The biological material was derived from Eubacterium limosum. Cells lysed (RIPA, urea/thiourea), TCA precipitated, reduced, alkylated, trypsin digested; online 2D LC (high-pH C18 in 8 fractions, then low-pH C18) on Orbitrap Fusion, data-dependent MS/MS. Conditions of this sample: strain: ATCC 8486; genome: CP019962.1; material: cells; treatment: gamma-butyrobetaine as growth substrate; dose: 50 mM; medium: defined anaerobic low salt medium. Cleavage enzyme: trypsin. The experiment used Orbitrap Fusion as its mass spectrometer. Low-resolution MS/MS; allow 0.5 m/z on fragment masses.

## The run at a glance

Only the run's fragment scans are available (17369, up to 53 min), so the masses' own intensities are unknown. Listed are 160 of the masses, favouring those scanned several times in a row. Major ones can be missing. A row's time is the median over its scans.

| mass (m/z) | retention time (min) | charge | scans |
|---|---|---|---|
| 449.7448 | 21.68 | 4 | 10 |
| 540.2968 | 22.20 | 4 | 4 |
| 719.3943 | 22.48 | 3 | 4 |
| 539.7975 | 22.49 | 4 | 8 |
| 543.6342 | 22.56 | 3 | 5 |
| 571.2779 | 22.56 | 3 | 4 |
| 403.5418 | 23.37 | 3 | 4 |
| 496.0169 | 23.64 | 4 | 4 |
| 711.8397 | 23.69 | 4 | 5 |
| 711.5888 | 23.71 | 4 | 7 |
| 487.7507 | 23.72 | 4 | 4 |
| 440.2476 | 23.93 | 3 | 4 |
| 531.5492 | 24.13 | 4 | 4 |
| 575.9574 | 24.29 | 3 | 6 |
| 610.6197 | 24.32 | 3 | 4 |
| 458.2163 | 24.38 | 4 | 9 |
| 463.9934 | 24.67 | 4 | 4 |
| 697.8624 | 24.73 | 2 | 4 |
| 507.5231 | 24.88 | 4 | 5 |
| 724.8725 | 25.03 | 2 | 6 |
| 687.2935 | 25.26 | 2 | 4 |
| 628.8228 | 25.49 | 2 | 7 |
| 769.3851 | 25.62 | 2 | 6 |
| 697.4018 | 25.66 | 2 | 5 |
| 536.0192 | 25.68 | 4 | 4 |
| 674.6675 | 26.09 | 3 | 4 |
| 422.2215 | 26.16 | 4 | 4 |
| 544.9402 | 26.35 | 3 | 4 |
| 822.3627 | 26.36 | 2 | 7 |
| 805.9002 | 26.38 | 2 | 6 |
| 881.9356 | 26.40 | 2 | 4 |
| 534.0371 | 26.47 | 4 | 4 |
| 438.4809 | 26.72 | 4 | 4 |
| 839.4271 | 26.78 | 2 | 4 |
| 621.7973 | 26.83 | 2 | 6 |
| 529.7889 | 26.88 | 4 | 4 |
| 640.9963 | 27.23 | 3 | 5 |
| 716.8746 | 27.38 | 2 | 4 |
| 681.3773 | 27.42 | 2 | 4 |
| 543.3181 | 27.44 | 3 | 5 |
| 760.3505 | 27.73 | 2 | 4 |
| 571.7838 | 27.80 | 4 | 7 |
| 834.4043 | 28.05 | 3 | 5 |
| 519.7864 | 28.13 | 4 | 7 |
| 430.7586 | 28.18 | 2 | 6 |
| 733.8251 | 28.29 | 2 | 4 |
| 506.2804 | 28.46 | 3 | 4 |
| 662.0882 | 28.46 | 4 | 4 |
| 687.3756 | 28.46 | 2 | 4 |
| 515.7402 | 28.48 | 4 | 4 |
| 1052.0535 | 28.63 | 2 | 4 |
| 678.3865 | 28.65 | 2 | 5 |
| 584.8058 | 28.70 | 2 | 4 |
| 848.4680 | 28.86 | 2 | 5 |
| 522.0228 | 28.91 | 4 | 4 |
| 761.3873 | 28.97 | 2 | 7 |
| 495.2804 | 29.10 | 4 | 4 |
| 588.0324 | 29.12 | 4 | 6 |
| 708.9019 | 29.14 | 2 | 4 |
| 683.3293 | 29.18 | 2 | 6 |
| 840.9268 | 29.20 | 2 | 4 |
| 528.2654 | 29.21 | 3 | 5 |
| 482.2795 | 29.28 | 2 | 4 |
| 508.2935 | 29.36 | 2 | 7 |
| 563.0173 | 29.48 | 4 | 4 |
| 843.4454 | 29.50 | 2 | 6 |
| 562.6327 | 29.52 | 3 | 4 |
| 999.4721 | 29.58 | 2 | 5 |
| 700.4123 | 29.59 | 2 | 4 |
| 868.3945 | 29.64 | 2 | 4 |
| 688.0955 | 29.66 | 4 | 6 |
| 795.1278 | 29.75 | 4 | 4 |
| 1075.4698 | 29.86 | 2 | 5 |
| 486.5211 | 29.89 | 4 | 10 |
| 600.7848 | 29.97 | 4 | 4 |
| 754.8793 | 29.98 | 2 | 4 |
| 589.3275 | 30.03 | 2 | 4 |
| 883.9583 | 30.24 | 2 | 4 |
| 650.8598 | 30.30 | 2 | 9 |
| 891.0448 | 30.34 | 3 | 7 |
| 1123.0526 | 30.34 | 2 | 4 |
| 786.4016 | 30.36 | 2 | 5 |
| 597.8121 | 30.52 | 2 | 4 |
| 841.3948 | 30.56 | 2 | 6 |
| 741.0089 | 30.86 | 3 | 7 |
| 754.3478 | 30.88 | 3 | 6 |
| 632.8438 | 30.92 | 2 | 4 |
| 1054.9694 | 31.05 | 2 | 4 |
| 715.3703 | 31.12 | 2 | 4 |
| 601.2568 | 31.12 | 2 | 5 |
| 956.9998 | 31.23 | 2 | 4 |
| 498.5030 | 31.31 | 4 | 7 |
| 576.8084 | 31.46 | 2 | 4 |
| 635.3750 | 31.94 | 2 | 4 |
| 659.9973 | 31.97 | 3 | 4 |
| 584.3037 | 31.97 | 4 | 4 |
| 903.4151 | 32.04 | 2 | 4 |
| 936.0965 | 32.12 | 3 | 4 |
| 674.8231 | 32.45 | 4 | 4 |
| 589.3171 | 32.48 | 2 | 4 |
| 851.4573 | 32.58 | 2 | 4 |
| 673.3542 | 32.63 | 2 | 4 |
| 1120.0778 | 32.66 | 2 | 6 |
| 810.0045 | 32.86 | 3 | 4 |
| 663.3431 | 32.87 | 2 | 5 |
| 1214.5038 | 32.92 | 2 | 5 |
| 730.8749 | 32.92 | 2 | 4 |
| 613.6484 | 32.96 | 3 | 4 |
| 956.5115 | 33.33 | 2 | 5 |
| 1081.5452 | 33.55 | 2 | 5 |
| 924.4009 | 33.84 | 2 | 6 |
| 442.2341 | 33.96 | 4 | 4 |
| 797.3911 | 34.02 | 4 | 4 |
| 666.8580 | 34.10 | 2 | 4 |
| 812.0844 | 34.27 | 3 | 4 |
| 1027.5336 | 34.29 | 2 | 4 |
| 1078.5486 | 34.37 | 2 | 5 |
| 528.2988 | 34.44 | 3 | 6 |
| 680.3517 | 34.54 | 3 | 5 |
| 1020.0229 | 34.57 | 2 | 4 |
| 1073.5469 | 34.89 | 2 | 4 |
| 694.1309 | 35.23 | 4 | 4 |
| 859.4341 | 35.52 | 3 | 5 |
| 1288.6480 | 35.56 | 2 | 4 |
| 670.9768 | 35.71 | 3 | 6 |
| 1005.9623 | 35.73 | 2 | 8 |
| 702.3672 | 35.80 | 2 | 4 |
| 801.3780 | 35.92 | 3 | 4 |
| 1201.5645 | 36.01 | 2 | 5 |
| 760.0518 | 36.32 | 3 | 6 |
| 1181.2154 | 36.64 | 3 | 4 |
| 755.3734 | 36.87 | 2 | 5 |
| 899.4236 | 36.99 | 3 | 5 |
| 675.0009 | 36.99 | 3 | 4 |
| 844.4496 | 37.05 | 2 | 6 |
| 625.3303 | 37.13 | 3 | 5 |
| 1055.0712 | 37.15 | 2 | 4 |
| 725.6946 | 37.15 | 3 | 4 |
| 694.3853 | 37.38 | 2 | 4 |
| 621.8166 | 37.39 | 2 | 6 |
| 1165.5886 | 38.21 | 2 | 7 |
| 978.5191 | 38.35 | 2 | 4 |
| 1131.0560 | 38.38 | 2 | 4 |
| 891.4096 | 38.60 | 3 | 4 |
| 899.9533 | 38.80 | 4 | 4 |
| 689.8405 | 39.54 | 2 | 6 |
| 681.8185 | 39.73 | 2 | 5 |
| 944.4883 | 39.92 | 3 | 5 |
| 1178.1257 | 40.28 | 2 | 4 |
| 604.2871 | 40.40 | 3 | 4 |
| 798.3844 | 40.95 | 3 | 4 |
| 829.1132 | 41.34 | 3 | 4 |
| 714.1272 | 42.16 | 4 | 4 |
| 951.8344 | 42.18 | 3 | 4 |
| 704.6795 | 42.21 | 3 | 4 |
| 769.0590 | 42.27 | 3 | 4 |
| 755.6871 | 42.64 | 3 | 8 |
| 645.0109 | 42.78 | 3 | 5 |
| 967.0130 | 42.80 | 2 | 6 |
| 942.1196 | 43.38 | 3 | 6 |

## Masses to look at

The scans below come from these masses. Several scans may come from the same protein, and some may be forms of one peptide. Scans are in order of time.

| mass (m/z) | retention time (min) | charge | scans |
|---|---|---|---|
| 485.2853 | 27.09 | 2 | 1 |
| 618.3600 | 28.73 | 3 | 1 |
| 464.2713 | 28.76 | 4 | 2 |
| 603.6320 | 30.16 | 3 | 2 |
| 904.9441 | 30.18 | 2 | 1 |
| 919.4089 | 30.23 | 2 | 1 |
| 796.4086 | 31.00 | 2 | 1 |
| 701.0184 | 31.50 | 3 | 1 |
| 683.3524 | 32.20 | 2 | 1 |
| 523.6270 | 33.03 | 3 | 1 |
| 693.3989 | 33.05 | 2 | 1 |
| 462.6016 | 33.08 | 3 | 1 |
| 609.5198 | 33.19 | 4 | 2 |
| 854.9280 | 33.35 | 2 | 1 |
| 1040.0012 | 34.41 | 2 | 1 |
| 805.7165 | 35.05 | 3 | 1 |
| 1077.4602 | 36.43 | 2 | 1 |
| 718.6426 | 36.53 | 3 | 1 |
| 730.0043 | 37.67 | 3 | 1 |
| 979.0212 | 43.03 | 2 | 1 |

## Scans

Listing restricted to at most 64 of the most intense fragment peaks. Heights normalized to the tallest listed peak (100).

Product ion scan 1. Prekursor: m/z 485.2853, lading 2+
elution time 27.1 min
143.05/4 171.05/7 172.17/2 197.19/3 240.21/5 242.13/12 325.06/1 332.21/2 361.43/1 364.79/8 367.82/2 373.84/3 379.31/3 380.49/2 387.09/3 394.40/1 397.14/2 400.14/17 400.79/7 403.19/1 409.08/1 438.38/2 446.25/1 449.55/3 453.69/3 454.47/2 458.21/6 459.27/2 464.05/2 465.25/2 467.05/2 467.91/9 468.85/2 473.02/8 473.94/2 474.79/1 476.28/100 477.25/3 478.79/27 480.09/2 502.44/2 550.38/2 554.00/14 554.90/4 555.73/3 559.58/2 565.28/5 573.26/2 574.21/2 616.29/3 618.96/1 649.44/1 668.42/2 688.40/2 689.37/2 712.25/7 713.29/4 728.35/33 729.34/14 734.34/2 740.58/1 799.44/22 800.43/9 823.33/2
Interpreted peaks: 728.35: y6, 364.79: y6²⁺, 799.44: y7, 400.14: y7²⁺, 171.05: b2, 242.13: b3, 143.05: a2, 476.28: precursor-H2O²⁺, 729.34: y6 isotope, 800.43: y7 isotope
Leading candidate: GIAPELIEK
Certainty: fairly confident, 85%
Competing matches: other [doubtful, 15%]
Protein: histidine kinase (B2M23_06115, A0A0U3FTR4)

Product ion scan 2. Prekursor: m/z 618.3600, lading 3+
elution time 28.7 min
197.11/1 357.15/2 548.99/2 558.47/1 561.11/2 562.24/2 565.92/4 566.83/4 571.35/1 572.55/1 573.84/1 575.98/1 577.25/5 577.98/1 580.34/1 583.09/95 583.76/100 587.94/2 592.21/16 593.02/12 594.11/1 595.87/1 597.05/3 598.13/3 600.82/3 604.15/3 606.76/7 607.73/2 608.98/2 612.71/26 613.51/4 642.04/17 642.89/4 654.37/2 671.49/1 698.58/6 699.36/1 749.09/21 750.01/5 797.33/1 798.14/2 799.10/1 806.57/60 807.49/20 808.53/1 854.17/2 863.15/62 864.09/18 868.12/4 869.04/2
Interpreted peaks: 642.04: y11²⁺, 698.58: y12²⁺, 749.09: y13²⁺, 806.57: y14²⁺, 863.15: y15²⁺, 583.09: b11-H2O²⁺, 592.21: b11²⁺ or y10²⁺, 612.71: precursor-H2O³⁺
Leading candidate: KIDTIVSLAQLPENRR
Certainty: confident, 99%
Protein: SAM-dependent methyltransferase (B2M23_02640, A0AAC9QRE1)

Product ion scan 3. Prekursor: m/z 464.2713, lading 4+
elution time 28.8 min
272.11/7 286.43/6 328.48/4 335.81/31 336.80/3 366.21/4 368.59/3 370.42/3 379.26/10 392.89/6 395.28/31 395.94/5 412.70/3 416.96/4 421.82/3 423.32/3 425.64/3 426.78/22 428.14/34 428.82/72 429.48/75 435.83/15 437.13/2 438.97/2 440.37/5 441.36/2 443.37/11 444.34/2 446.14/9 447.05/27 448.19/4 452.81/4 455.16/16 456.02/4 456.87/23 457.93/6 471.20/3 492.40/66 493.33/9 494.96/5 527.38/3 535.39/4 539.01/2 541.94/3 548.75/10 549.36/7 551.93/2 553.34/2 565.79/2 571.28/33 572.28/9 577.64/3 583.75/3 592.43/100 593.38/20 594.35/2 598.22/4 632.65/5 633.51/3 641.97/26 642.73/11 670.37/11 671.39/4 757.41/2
Interpreted peaks: 456.87: y7²⁺, 492.40: y8²⁺, 548.75: y9²⁺, 592.43: y10²⁺, 395.28: y10³⁺, 641.97: y11²⁺, 571.28: b5, 670.37: b6, 335.81: b6²⁺, 757.41: b7, 379.26: b7²⁺, 435.83: b8²⁺, 426.78: b8-H2O²⁺, 572.28: b5 isotope
Leading candidate: KIDTIVSLAQLPENRR as its M+1 isotope
Certainty: confident, 99%
Protein: SAM-dependent methyltransferase (B2M23_02640, A0AAC9QRE1)

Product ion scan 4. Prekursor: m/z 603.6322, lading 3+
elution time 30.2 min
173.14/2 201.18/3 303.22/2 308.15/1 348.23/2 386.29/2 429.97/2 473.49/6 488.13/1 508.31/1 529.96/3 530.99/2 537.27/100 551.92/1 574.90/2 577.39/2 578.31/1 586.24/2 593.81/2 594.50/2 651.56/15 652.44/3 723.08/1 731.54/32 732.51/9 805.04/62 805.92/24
Interpreted peaks: 386.29: y4, 429.97: y8²⁺, 473.49: y9²⁺, 529.96: y10²⁺, 593.81: y11²⁺, 651.56: y12²⁺, 731.54: y13²⁺, 805.04: y14²⁺, 537.27: y14³⁺, 574.90: y15³⁺, 201.18: b2, 348.23: b3
Leading candidate: SLFC(cam)DQLSAC(cam)LKPGGR
Certainty: confident, 99%
Protein: SAM-dependent methyltransferase (B2M23_02640, A0AAC9QRE1)

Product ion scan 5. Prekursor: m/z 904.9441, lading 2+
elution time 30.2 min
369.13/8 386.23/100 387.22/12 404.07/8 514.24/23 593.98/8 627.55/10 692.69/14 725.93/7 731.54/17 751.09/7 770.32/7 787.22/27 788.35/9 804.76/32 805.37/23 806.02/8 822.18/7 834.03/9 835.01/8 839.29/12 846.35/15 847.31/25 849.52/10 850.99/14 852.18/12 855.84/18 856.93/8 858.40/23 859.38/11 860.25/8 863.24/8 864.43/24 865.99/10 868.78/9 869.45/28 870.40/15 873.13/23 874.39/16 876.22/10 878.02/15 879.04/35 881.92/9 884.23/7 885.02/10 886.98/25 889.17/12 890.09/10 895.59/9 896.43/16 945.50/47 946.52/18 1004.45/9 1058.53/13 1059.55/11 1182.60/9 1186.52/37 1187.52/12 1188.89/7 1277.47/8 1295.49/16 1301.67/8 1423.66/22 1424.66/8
The same neutral mass as scan 4, in a different charge state and at about the same time. Recurring here: scan 4's y4, y11²⁺, y13²⁺ and y14²⁺.
Interpreted peaks: 386.23: y4, 514.24: y5, 627.55: y6, 787.22: y7, 858.40: y8, 945.50: y9, 1058.53: y10, 1186.52: y11, 593.98: y11²⁺, 1301.67: y12, 731.54: y13²⁺, 804.76: y14²⁺, 751.09: b6, 864.43: b7, 1182.60: b10, 1295.49: b11, 1423.66: b12, 369.13: y4-NH3, 770.32: y7-NH3, 846.35: b7-H2O, 847.31: b7-NH3, 1004.45: b9-H2O, 1277.47: b11-H2O, 387.22: y4 isotope, 788.35: y7 isotope, 859.38: y8 isotope, 946.52: y9 isotope, 1059.55: y10 isotope, 1187.52: y11 isotope, 1424.66: b12 isotope
Leading candidate: SLFC(cam)DQLSAC(cam)LKPGGR
Certainty: confident, 99%
Protein: SAM-dependent methyltransferase (B2M23_02640, A0AAC9QRE1)

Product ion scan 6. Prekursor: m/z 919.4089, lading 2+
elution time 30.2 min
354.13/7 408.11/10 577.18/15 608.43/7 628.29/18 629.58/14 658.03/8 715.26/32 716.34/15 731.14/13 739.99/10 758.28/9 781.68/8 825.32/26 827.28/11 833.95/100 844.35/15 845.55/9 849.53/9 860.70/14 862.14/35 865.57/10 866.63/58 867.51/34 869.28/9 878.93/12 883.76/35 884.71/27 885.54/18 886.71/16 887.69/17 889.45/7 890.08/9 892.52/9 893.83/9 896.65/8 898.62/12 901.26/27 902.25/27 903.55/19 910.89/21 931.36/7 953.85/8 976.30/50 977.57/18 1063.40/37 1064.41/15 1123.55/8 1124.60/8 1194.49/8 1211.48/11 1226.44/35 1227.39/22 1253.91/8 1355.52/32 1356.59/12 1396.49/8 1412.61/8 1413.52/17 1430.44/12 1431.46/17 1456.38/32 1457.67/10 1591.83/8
Interpreted peaks: 408.11: y3, 628.29: y5, 715.26: y6, 862.14: y7, 976.30: y8, 1063.40: y9, 1226.44: y10, 1355.52: y11, 1456.38: y12, 833.95: y14²⁺, 1123.55: b10, 1430.44: b13, 758.28: b7-NH3, 1412.61: b13-H2O, 1413.52: b13-NH3, 354.13: a4, 844.35: b8-H2O or y7-H2O, 716.34: y6 isotope, 1064.41: y9 isotope, 1227.39: y10 isotope, 1356.59: y11 isotope
Leading candidate: GNPITEYSNFSGYC(cam)TK
Certainty: confident, 99%
Protein: histidine kinase (B2M23_06115, A0A0U3FTR4)

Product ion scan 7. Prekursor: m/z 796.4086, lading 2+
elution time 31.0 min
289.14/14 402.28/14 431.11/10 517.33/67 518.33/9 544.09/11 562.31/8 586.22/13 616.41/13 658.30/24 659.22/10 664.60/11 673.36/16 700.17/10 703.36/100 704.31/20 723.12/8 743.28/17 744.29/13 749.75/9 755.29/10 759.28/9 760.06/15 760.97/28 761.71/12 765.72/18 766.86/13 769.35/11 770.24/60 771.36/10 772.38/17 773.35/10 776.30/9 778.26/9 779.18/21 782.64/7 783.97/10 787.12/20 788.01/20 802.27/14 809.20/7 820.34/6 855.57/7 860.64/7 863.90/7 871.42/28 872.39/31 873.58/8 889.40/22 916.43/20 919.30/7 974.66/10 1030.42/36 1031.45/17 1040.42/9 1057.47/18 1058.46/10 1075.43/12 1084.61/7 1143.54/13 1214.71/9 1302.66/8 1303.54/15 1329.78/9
Interpreted peaks: 289.14: y2, 402.28: y3, 517.33: y4, 616.41: y5, 703.36: y6, 802.27: y7, 916.43: y8, 1030.42: y9, 1143.54: y10, 1214.71: y11, 562.31: b5, 889.40: b8, 1075.43: b10, 1303.54: b12, 431.11: b4-H2O, 772.38: b7-H2O, 871.42: b8-H2O, 872.39: b8-NH3, 1057.47: b10-H2O, 658.30: b6-H2O or y12²⁺, 518.33: y4 isotope, 704.31: y6 isotope, 873.58: b8-NH3 isotope, 1031.45: y9 isotope
Leading candidate: EFTALNNVSVDINR
Certainty: confident, 99%
Protein: Teichoic acid ABC transporter ATP-binding protein (B2M23_07240, A0AAC9QZ02)

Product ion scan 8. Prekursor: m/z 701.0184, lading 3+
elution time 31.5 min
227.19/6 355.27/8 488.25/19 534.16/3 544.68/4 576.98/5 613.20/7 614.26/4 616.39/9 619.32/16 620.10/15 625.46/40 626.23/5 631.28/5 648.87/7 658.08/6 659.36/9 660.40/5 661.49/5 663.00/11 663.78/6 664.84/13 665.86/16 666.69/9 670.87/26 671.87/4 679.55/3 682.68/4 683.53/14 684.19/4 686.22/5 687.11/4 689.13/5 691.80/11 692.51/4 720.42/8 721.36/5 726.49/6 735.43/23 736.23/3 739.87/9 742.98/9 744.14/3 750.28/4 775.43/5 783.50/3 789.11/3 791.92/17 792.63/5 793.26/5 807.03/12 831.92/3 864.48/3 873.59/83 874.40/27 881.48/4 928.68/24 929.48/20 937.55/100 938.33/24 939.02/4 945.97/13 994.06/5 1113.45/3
Interpreted peaks: -
Leading candidate: unknown

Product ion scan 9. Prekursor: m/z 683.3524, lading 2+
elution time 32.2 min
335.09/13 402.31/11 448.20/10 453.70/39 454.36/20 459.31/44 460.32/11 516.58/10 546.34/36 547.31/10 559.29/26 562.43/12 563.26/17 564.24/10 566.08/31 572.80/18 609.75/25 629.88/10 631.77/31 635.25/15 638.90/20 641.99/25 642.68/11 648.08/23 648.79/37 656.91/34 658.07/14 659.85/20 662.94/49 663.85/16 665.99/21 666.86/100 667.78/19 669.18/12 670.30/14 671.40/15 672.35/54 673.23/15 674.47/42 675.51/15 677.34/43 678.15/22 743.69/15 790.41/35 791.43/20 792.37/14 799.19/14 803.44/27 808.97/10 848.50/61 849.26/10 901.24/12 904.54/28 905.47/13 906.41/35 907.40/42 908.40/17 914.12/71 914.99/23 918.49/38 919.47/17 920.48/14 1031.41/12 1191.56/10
Interpreted peaks: 402.31: y3, 459.31: y4, 546.34: y5, 677.34: y6, 790.41: y7, 918.49: y9, 335.09: b3, 448.20: b4, 907.40: b9, 1191.56: b12, 559.29: b6-NH3, 671.40: b7-H2O, 672.35: b7-NH3, 803.44: b8-NH3, 674.47: precursor-H2O²⁺, 460.32: y4 isotope, 547.31: y5 isotope, 673.23: b7-NH3 isotope, 678.15: y6 isotope, 791.43: y7 isotope, 908.40: b9 isotope, 919.47: y9 isotope
Leading candidate: GNYLGAIMSGQVR
Certainty: confident, 99%
Protein: histidine kinase (B2M23_06115, A0A0U3FTR4)

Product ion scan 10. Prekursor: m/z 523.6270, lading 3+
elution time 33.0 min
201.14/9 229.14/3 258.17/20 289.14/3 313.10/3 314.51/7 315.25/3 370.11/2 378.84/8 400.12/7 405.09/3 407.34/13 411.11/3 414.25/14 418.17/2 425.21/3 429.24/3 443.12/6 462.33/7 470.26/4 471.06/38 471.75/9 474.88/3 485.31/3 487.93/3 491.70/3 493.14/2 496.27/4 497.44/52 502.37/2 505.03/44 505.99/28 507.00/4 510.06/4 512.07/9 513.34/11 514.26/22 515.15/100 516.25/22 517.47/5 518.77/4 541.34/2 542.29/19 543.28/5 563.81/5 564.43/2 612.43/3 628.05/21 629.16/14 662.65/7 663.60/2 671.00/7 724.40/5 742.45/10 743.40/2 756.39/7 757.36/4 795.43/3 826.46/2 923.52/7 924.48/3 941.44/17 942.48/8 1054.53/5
Interpreted peaks: 289.14: y2, 418.17: y3, 515.15: y4, 258.17: y4²⁺, 628.05: y5, 756.39: y6, 378.84: y6²⁺, 414.25: y7²⁺, 563.81: y10²⁺, 671.00: y12²⁺, 229.14: b2, 443.12: b4, 542.29: b5, 742.45: b7, 407.34: b8²⁺, 941.44: b9, 471.75: b9²⁺, 1054.53: b10, 400.12: y3-H2O, 425.21: b4-H2O, 201.14: a2, 514.26: y9²⁺ or a5, 516.25: y4 isotope, 543.28: b5 isotope, 743.40: b7 isotope, 757.36: y6 isotope, 942.48: b9 isotope
Leading candidate: IDTIVSLAQLPENR
Certainty: confident, 99%
Protein: SAM-dependent methyltransferase (B2M23_02640, A0AAC9QRE1)

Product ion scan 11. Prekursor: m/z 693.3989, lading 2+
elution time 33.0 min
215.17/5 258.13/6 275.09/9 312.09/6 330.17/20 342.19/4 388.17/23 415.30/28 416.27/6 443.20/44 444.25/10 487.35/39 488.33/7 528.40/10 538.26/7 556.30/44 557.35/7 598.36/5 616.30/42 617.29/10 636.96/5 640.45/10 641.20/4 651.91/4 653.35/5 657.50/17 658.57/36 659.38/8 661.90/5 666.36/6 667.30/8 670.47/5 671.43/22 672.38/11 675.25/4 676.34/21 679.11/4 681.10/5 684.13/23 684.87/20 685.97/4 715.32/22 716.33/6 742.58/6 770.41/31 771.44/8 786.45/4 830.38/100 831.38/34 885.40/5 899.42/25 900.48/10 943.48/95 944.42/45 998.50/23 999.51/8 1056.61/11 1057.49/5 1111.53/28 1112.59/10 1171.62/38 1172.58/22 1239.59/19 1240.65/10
Interpreted peaks: 275.09: y2, 388.17: y3, 487.35: y4, 616.30: y5, 715.32: y6, 830.38: y7, 943.48: y8, 1056.61: y9, 1171.62: y10, 636.96: y11²⁺, 215.17: b2, 330.17: b3, 443.20: b4, 556.30: b5, 671.43: b6, 770.41: b7, 899.42: b8, 998.50: b9, 1111.53: b10, 1239.59: b11, 258.13: y2-NH3, 598.36: y5-H2O, 312.09: b3-H2O, 538.26: b5-H2O, 653.35: b6-H2O, 415.30: a4, 684.13: precursor-H2O²⁺, 444.25: b4 isotope, 488.33: y4 isotope, 557.35: b5 isotope, 617.29: y5 isotope, 672.38: b6 isotope, 716.33: y6 isotope, 771.44: b7 isotope, 831.38: y7 isotope, 900.48: b8 isotope, 944.42: y8 isotope, 999.51: b9 isotope, 1057.49: y9 isotope, 1112.59: b10 isotope, 1172.58: y10 isotope, 1240.65: b11 isotope
Leading candidate: ITDIIDVEVLQK
Certainty: confident, 99%
Protein: histidine kinase (B2M23_06115, A0A0U3FTR4)

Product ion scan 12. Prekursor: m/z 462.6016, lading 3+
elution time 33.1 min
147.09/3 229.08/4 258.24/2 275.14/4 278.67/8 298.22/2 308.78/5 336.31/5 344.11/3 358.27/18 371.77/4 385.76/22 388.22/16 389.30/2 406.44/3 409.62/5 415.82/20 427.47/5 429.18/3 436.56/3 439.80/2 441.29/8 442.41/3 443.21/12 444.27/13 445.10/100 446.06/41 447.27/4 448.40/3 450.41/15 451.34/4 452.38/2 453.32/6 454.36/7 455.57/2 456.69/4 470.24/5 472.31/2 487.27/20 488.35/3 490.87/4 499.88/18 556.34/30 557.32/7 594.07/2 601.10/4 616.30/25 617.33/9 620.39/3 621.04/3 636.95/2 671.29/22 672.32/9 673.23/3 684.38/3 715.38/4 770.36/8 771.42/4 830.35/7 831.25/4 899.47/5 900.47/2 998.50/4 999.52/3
Same neutral mass as scan 11, in a different charge state and at about the same time. Shared peaks include scan 11's b9, y2, y3, y4, y5, y6, y7 and y11²⁺.
Interpreted peaks: 147.09: y1, 275.14: y2, 388.22: y3, 487.27: y4, 616.30: y5, 715.38: y6, 358.27: y6²⁺, 830.35: y7, 415.82: y7²⁺, 472.31: y8²⁺, 636.95: y11²⁺, 443.21: b4, 278.67: b5²⁺, 671.29: b6, 770.36: b7, 385.76: b7²⁺, 899.47: b8, 450.41: b8²⁺, 998.50: b9, 499.88: b9²⁺, 620.39: b11²⁺, 470.24: y4-NH3, 556.34: b5 or b10²⁺, 389.30: y3 isotope, 488.35: y4 isotope, 617.33: y5 isotope, 672.32: b6 isotope, 771.42: b7 isotope, 831.25: y7 isotope, 900.47: b8 isotope, 999.52: b9 isotope
Leading candidate: ITDIIDVEVLQK
Certainty: confident, 99%
Protein: histidine kinase (B2M23_06115, A0A0U3FTR4)

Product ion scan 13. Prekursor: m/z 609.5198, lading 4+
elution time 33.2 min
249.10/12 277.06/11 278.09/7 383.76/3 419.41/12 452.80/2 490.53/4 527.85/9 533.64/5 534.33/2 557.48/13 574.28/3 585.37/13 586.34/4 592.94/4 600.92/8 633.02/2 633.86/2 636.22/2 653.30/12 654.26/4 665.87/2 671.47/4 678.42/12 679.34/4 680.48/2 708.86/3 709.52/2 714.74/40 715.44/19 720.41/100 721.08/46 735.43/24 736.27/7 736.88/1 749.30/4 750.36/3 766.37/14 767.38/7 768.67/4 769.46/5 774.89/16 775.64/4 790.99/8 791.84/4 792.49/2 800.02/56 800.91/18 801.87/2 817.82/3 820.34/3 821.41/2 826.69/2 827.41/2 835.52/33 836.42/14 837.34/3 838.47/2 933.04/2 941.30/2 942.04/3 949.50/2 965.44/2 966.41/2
Interpreted peaks: 827.41: y6, 585.37: y9²⁺, 678.42: y10²⁺, 735.43: y11²⁺, 800.02: y12²⁺, 835.52: y13²⁺, 557.48: y13³⁺, 774.89: y18³⁺, 277.06: b2, 653.30: b5, 766.37: b6, 419.41: b7²⁺, 749.30: b6-NH3, 820.34: b7-NH3, 249.10: a2, 527.85: y8²⁺ or y12-H2O³⁺, 720.41: y17³⁺ or b17³⁺, 654.26: b5 isotope, 750.36: b6-NH3 isotope, 767.38: b6 isotope, 821.41: b7-NH3 isotope
Leading candidate: IYFDNLAENWDNLC(cam)HHDMK
Certainty: confident, 99%
Protein: SAM-dependent methyltransferase (B2M23_02640, A0AAC9QRE1)

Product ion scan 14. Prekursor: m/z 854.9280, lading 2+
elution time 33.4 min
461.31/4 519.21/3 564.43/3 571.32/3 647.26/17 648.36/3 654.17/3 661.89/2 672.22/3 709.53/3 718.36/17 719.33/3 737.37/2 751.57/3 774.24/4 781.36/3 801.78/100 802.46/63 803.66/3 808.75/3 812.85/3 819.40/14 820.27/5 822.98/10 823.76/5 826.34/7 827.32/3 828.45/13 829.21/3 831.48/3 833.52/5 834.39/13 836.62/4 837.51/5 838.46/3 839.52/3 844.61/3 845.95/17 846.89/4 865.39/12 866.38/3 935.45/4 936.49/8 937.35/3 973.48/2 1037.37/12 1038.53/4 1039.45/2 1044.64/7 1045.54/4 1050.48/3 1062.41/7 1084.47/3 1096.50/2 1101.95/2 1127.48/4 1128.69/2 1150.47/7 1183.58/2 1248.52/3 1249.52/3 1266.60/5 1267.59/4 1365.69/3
Interpreted peaks: 461.31: y4, 647.26: y6, 718.36: y7, 865.39: y8, 936.49: y9, 1037.37: y10, 1150.47: y11, 672.22: b6, 1062.41: b10, 1248.52: b12, 654.17: b6-H2O, 826.34: b8-H2O, 973.48: b9-H2O, 1044.64: b10-H2O, 845.95: precursor-H2O²⁺, 648.36: y6 isotope, 719.33: y7 isotope, 866.38: y8 isotope, 937.35: y9 isotope, 1038.53: y10 isotope, 1249.52: b12 isotope
Leading candidate: TETNLLTAFAGESQAR
Certainty: fairly confident, 90%
Protein: Rubrerythrin family protein (B2M23_07400, A0AAC9QTN9)

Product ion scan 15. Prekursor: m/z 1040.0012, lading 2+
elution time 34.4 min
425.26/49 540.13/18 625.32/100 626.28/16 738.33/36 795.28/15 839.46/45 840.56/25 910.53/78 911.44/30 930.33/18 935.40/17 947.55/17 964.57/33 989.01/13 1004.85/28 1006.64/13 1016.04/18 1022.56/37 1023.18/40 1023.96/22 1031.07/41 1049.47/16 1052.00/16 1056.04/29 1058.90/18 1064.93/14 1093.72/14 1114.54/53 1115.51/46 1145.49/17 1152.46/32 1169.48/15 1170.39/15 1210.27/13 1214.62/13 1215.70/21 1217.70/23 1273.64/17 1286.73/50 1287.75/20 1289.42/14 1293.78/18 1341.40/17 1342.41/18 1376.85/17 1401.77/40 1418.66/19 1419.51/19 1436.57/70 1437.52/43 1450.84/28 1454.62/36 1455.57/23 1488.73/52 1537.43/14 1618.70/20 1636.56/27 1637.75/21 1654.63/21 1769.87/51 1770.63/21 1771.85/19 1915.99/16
Interpreted peaks: 425.26: y3, 625.32: y5, 738.33: y6, 839.46: y7, 910.53: y8, 1114.54: y10, 1215.70: y11, 1286.73: y12, 1401.77: y13, 1488.73: y14, 1022.56: b10, 1169.48: b11, 1454.62: b14, 1769.87: b17, 1618.70: y15-NH3, 1152.46: b11-NH3, 1031.07: precursor-H2O²⁺, 626.28: y5 isotope, 840.56: y7 isotope, 911.44: y8 isotope, 1115.51: y10 isotope, 1287.75: y12 isotope, 1455.57: b14 isotope
Leading candidate: IQDSFSDATGFATITVDYK
Certainty: confident, 99%
Protein: histidine kinase (B2M23_06115, A0A0U3FTR4)

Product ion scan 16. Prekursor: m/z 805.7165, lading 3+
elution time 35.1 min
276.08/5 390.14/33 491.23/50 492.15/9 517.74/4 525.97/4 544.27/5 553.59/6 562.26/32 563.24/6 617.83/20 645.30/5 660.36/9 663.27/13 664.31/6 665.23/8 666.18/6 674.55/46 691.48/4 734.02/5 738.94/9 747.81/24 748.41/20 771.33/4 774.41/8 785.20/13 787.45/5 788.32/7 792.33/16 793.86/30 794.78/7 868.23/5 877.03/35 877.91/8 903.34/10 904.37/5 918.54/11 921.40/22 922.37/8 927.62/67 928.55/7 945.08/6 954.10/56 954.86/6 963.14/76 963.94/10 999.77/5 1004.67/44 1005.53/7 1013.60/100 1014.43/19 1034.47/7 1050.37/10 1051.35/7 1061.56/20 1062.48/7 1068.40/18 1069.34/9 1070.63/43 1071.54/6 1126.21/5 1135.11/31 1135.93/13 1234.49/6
Interpreted peaks: 276.08: y2, 390.14: y3, 491.23: y4, 562.26: y5, 663.27: y6, 792.33: y7, 1068.40: y9, 691.48: y12²⁺, 1034.47: b9, 517.74: b9²⁺, 1234.49: b11, 617.83: b11²⁺, 674.55: b12²⁺, 877.03: b15²⁺, 927.62: b16²⁺, 963.14: b17²⁺, 1013.60: b18²⁺, 1070.63: b19²⁺, 1135.11: b20²⁺, 645.30: y6-H2O, 774.41: y7-H2O, 1050.37: y9-H2O, 918.54: b16-H2O²⁺, 954.10: b17-H2O²⁺, 1004.67: b18-H2O²⁺, 1061.56: b19-H2O²⁺, 738.94: b13-H2O²⁺ or y13-H2O²⁺, 747.81: y13²⁺ or b13²⁺, 903.34: b8-H2O or y8-H2O, 921.40: y8 or b8, 492.15: y4 isotope, 563.24: y5 isotope, 664.31: y6 isotope, 1051.35: y9-H2O isotope, 1069.34: y9 isotope
Leading candidate: AREEGYSQIAELFEETATNEK
Certainty: confident, 99%
Protein: Rubrerythrin family protein (B2M23_07400, A0AAC9QTN9)

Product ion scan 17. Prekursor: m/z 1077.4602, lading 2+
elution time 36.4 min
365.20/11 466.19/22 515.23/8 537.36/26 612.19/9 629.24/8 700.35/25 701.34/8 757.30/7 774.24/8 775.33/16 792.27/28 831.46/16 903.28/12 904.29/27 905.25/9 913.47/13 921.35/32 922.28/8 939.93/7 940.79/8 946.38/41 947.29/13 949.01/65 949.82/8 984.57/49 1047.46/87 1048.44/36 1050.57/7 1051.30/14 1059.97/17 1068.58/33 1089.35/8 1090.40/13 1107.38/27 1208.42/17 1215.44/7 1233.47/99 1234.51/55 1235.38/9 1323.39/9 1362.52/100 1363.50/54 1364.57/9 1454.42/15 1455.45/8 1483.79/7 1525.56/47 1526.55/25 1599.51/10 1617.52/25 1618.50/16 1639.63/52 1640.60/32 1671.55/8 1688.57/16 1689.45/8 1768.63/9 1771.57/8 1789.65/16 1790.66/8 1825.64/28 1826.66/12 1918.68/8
Interpreted peaks: 365.20: y3, 466.19: y4, 537.36: y5, 700.35: y6, 831.46: y7, 946.38: y8, 1047.46: y9, 1233.47: y10, 1362.52: y11, 1525.56: y12, 1639.63: y13, 1768.63: y14, 1825.64: y15, 913.47: y15²⁺, 949.01: y16²⁺, 984.57: y17²⁺, 515.23: b6, 629.24: b7, 792.27: b8, 921.35: b9, 1107.38: b10, 1208.42: b11, 1323.39: b12, 1454.42: b13, 1617.52: b14, 1688.57: b15, 1789.65: b16, 1215.44: y10-H2O, 939.93: y16-H2O²⁺, 612.19: b7-NH3, 774.24: b8-H2O, 775.33: b8-NH3, 903.28: b9-H2O, 904.29: b9-NH3, 1089.35: b10-H2O, 1090.40: b10-NH3, 1599.51: b14-H2O, 1671.55: b15-NH3, 1771.57: b16-H2O, 1918.68: b17-H2O, 1068.58: precursor-H2O²⁺, 701.34: y6 isotope, 905.25: b9-NH3 isotope, 922.28: b9 isotope, 947.29: y8 isotope, 1048.44: y9 isotope, 1234.51: y10 isotope, 1363.50: y11 isotope, 1455.45: b13 isotope, 1526.55: y12 isotope, 1618.50: b14 isotope, 1640.60: y13 isotope, 1689.45: b15 isotope, 1790.66: b16 isotope, 1826.66: y15 isotope
Leading candidate: DAAAGENYEWTDMYATFAK
Certainty: confident, 99%
Protein: Rubrerythrin family protein (B2M23_07400, A0AAC9QTN9)

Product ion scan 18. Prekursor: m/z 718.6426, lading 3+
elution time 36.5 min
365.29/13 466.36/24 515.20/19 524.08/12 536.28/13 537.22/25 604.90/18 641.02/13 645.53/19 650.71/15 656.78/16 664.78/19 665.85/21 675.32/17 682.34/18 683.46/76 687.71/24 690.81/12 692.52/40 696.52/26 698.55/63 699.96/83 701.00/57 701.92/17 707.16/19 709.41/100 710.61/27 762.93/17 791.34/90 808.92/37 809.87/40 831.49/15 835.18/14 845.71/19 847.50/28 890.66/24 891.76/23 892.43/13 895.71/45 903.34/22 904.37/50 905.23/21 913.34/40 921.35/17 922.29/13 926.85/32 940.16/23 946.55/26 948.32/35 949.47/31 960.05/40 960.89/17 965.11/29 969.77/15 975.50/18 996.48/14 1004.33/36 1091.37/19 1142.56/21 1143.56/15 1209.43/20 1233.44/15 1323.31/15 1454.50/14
The same neutral mass as scan 17, at another charge and at about the same time. Shared peaks include that scan's b13, y3, y4, y5, y7, y8, y10 and y15²⁺.
Interpreted peaks: 365.29: y3, 466.36: y4, 537.22: y5, 831.49: y7, 946.55: y8, 1233.44: y10, 913.34: y15²⁺, 515.20: b6, 921.35: b9, 604.90: b11²⁺, 1454.50: b13, 895.71: b16²⁺, 1004.33: b18²⁺, 903.34: b9-H2O, 960.05: b17-H2O²⁺, 922.29: b9 isotope
Leading candidate: DAAAGENYEWTDMYATFAK
Certainty: confident, 99%
Protein: Rubrerythrin family protein (B2M23_07400, A0AAC9QTN9)

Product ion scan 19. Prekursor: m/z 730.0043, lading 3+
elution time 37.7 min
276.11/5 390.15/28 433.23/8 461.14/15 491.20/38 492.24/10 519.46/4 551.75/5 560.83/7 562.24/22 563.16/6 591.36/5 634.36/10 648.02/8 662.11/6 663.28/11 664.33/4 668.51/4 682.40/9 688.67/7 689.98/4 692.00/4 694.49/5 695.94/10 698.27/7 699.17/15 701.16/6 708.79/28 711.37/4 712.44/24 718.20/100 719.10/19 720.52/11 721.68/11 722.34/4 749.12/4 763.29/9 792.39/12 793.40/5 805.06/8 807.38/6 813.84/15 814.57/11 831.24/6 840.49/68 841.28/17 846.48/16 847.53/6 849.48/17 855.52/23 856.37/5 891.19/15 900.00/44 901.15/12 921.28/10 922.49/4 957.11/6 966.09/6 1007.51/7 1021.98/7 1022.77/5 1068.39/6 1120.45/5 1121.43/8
Relative to scan 16, this peptide measures about 227.14 Da lighter. The peaks in common include that scan's y2, y3, y4, y5, y6, y7 and y9. Shifted by that mass, divided by the ion's charge: scan 16's b9 to 807.38 (b7 here), b11 to 1007.51 (b9 here), b12²⁺ to 560.83 (b10²⁺ here), b15²⁺ to 763.29 (b13²⁺ here), b16²⁺ to 813.84 (b14²⁺ here).
Interpreted peaks: 276.11: y2, 390.15: y3, 491.20: y4, 562.24: y5, 663.28: y6, 792.39: y7, 921.28: y8, 1068.39: y9, 591.36: y10²⁺, 855.52: y15²⁺, 807.38: b7, 1007.51: b9, 1120.45: b10, 560.83: b10²⁺, 634.36: b11²⁺, 699.17: b12²⁺, 763.29: b13²⁺, 813.84: b14²⁺, 849.48: b15²⁺, 900.00: b16²⁺, 682.40: y12-H2O²⁺, 846.48: y15-H2O²⁺, 551.75: b10-H2O²⁺, 840.49: b15-H2O²⁺, 461.14: b4-H2O or y8²⁺, 492.24: y4 isotope, 563.16: y5 isotope, 664.33: y6 isotope, 793.40: y7 isotope
Leading candidate: EEGYSQIAELFEETATNEK
Certainty: confident, 99%
Protein: Rubrerythrin family protein (B2M23_07400, A0AAC9QTN9)

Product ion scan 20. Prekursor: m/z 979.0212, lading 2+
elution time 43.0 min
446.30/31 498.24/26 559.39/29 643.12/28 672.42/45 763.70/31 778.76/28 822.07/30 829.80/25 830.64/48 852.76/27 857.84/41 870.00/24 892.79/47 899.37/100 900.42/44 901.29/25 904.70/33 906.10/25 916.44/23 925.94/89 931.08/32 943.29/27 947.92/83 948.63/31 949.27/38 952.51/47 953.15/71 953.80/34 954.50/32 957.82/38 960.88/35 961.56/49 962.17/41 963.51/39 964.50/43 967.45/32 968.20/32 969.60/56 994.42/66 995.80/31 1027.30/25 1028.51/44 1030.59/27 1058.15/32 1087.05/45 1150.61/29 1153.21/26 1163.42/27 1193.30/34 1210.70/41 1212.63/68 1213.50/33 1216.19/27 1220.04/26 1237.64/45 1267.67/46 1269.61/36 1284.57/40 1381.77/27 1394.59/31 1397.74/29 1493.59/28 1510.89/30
Interpreted peaks: -
Leading candidate: unidentified

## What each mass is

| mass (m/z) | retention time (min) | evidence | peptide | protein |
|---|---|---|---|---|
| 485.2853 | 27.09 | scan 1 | GIAPELIEK | histidine kinase (A0A0U3FTR4) |
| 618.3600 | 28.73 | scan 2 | KIDTIVSLAQLPENRR | SAM-dependent methyltransferase (A0AAC9QRE1) |
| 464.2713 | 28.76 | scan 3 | KIDTIVSLAQLPENRR as its M+1 isotope | SAM-dependent methyltransferase (A0AAC9QRE1) |
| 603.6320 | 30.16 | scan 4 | SLFC(cam)DQLSAC(cam)LKPGGR | SAM-dependent methyltransferase (A0AAC9QRE1) |
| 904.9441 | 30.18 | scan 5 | SLFC(cam)DQLSAC(cam)LKPGGR | SAM-dependent methyltransferase (A0AAC9QRE1) |
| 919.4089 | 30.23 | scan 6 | GNPITEYSNFSGYC(cam)TK | histidine kinase (A0A0U3FTR4) |
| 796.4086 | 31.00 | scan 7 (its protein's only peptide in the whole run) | EFTALNNVSVDINR | Teichoic acid ABC transporter ATP-binding protein (A0AAC9QZ02) (rests on one peptide) |
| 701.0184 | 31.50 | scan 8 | unassigned | - |
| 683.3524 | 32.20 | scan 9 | GNYLGAIMSGQVR | histidine kinase (A0A0U3FTR4) |
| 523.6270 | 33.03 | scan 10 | IDTIVSLAQLPENR | SAM-dependent methyltransferase (A0AAC9QRE1) |
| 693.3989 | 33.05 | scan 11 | ITDIIDVEVLQK | histidine kinase (A0A0U3FTR4) |
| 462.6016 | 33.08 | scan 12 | ITDIIDVEVLQK | histidine kinase (A0A0U3FTR4) |
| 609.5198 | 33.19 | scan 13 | IYFDNLAENWDNLC(cam)HHDMK | SAM-dependent methyltransferase (A0AAC9QRE1) |
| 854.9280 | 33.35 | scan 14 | TETNLLTAFAGESQAR | Rubrerythrin family protein (A0AAC9QTN9) |
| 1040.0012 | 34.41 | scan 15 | IQDSFSDATGFATITVDYK | histidine kinase (A0A0U3FTR4) |
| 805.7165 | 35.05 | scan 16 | AREEGYSQIAELFEETATNEK | Rubrerythrin family protein (A0AAC9QTN9) |
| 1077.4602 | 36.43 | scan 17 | DAAAGENYEWTDMYATFAK | Rubrerythrin family protein (A0AAC9QTN9) |
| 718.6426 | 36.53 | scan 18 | DAAAGENYEWTDMYATFAK | Rubrerythrin family protein (A0AAC9QTN9) |
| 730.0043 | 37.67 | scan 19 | EEGYSQIAELFEETATNEK | Rubrerythrin family protein (A0AAC9QTN9) |
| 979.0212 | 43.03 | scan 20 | unassigned | - |

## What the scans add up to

- Scans 1, 6, 9, 11, 12 and 15: 5 peptides of histidine kinase (B2M23_06115, A0A0U3FTR4). These scans cover residues 7-53, 101-113 and 347-355 of its 421 residues.
- Scans 2, 3, 4, 5, 10 and 13: 4 peptides of SAM-dependent methyltransferase (B2M23_02640, A0AAC9QRE1). These scans cover residues 8-42 and 118-133 of its 194 residues.
- Scans 14, 16, 17, 18 and 19: 4 peptides of Rubrerythrin family protein (B2M23_07400, A0AAC9QTN9). These scans cover residues 8-23, 33-53 and 77-95 of its 179 residues.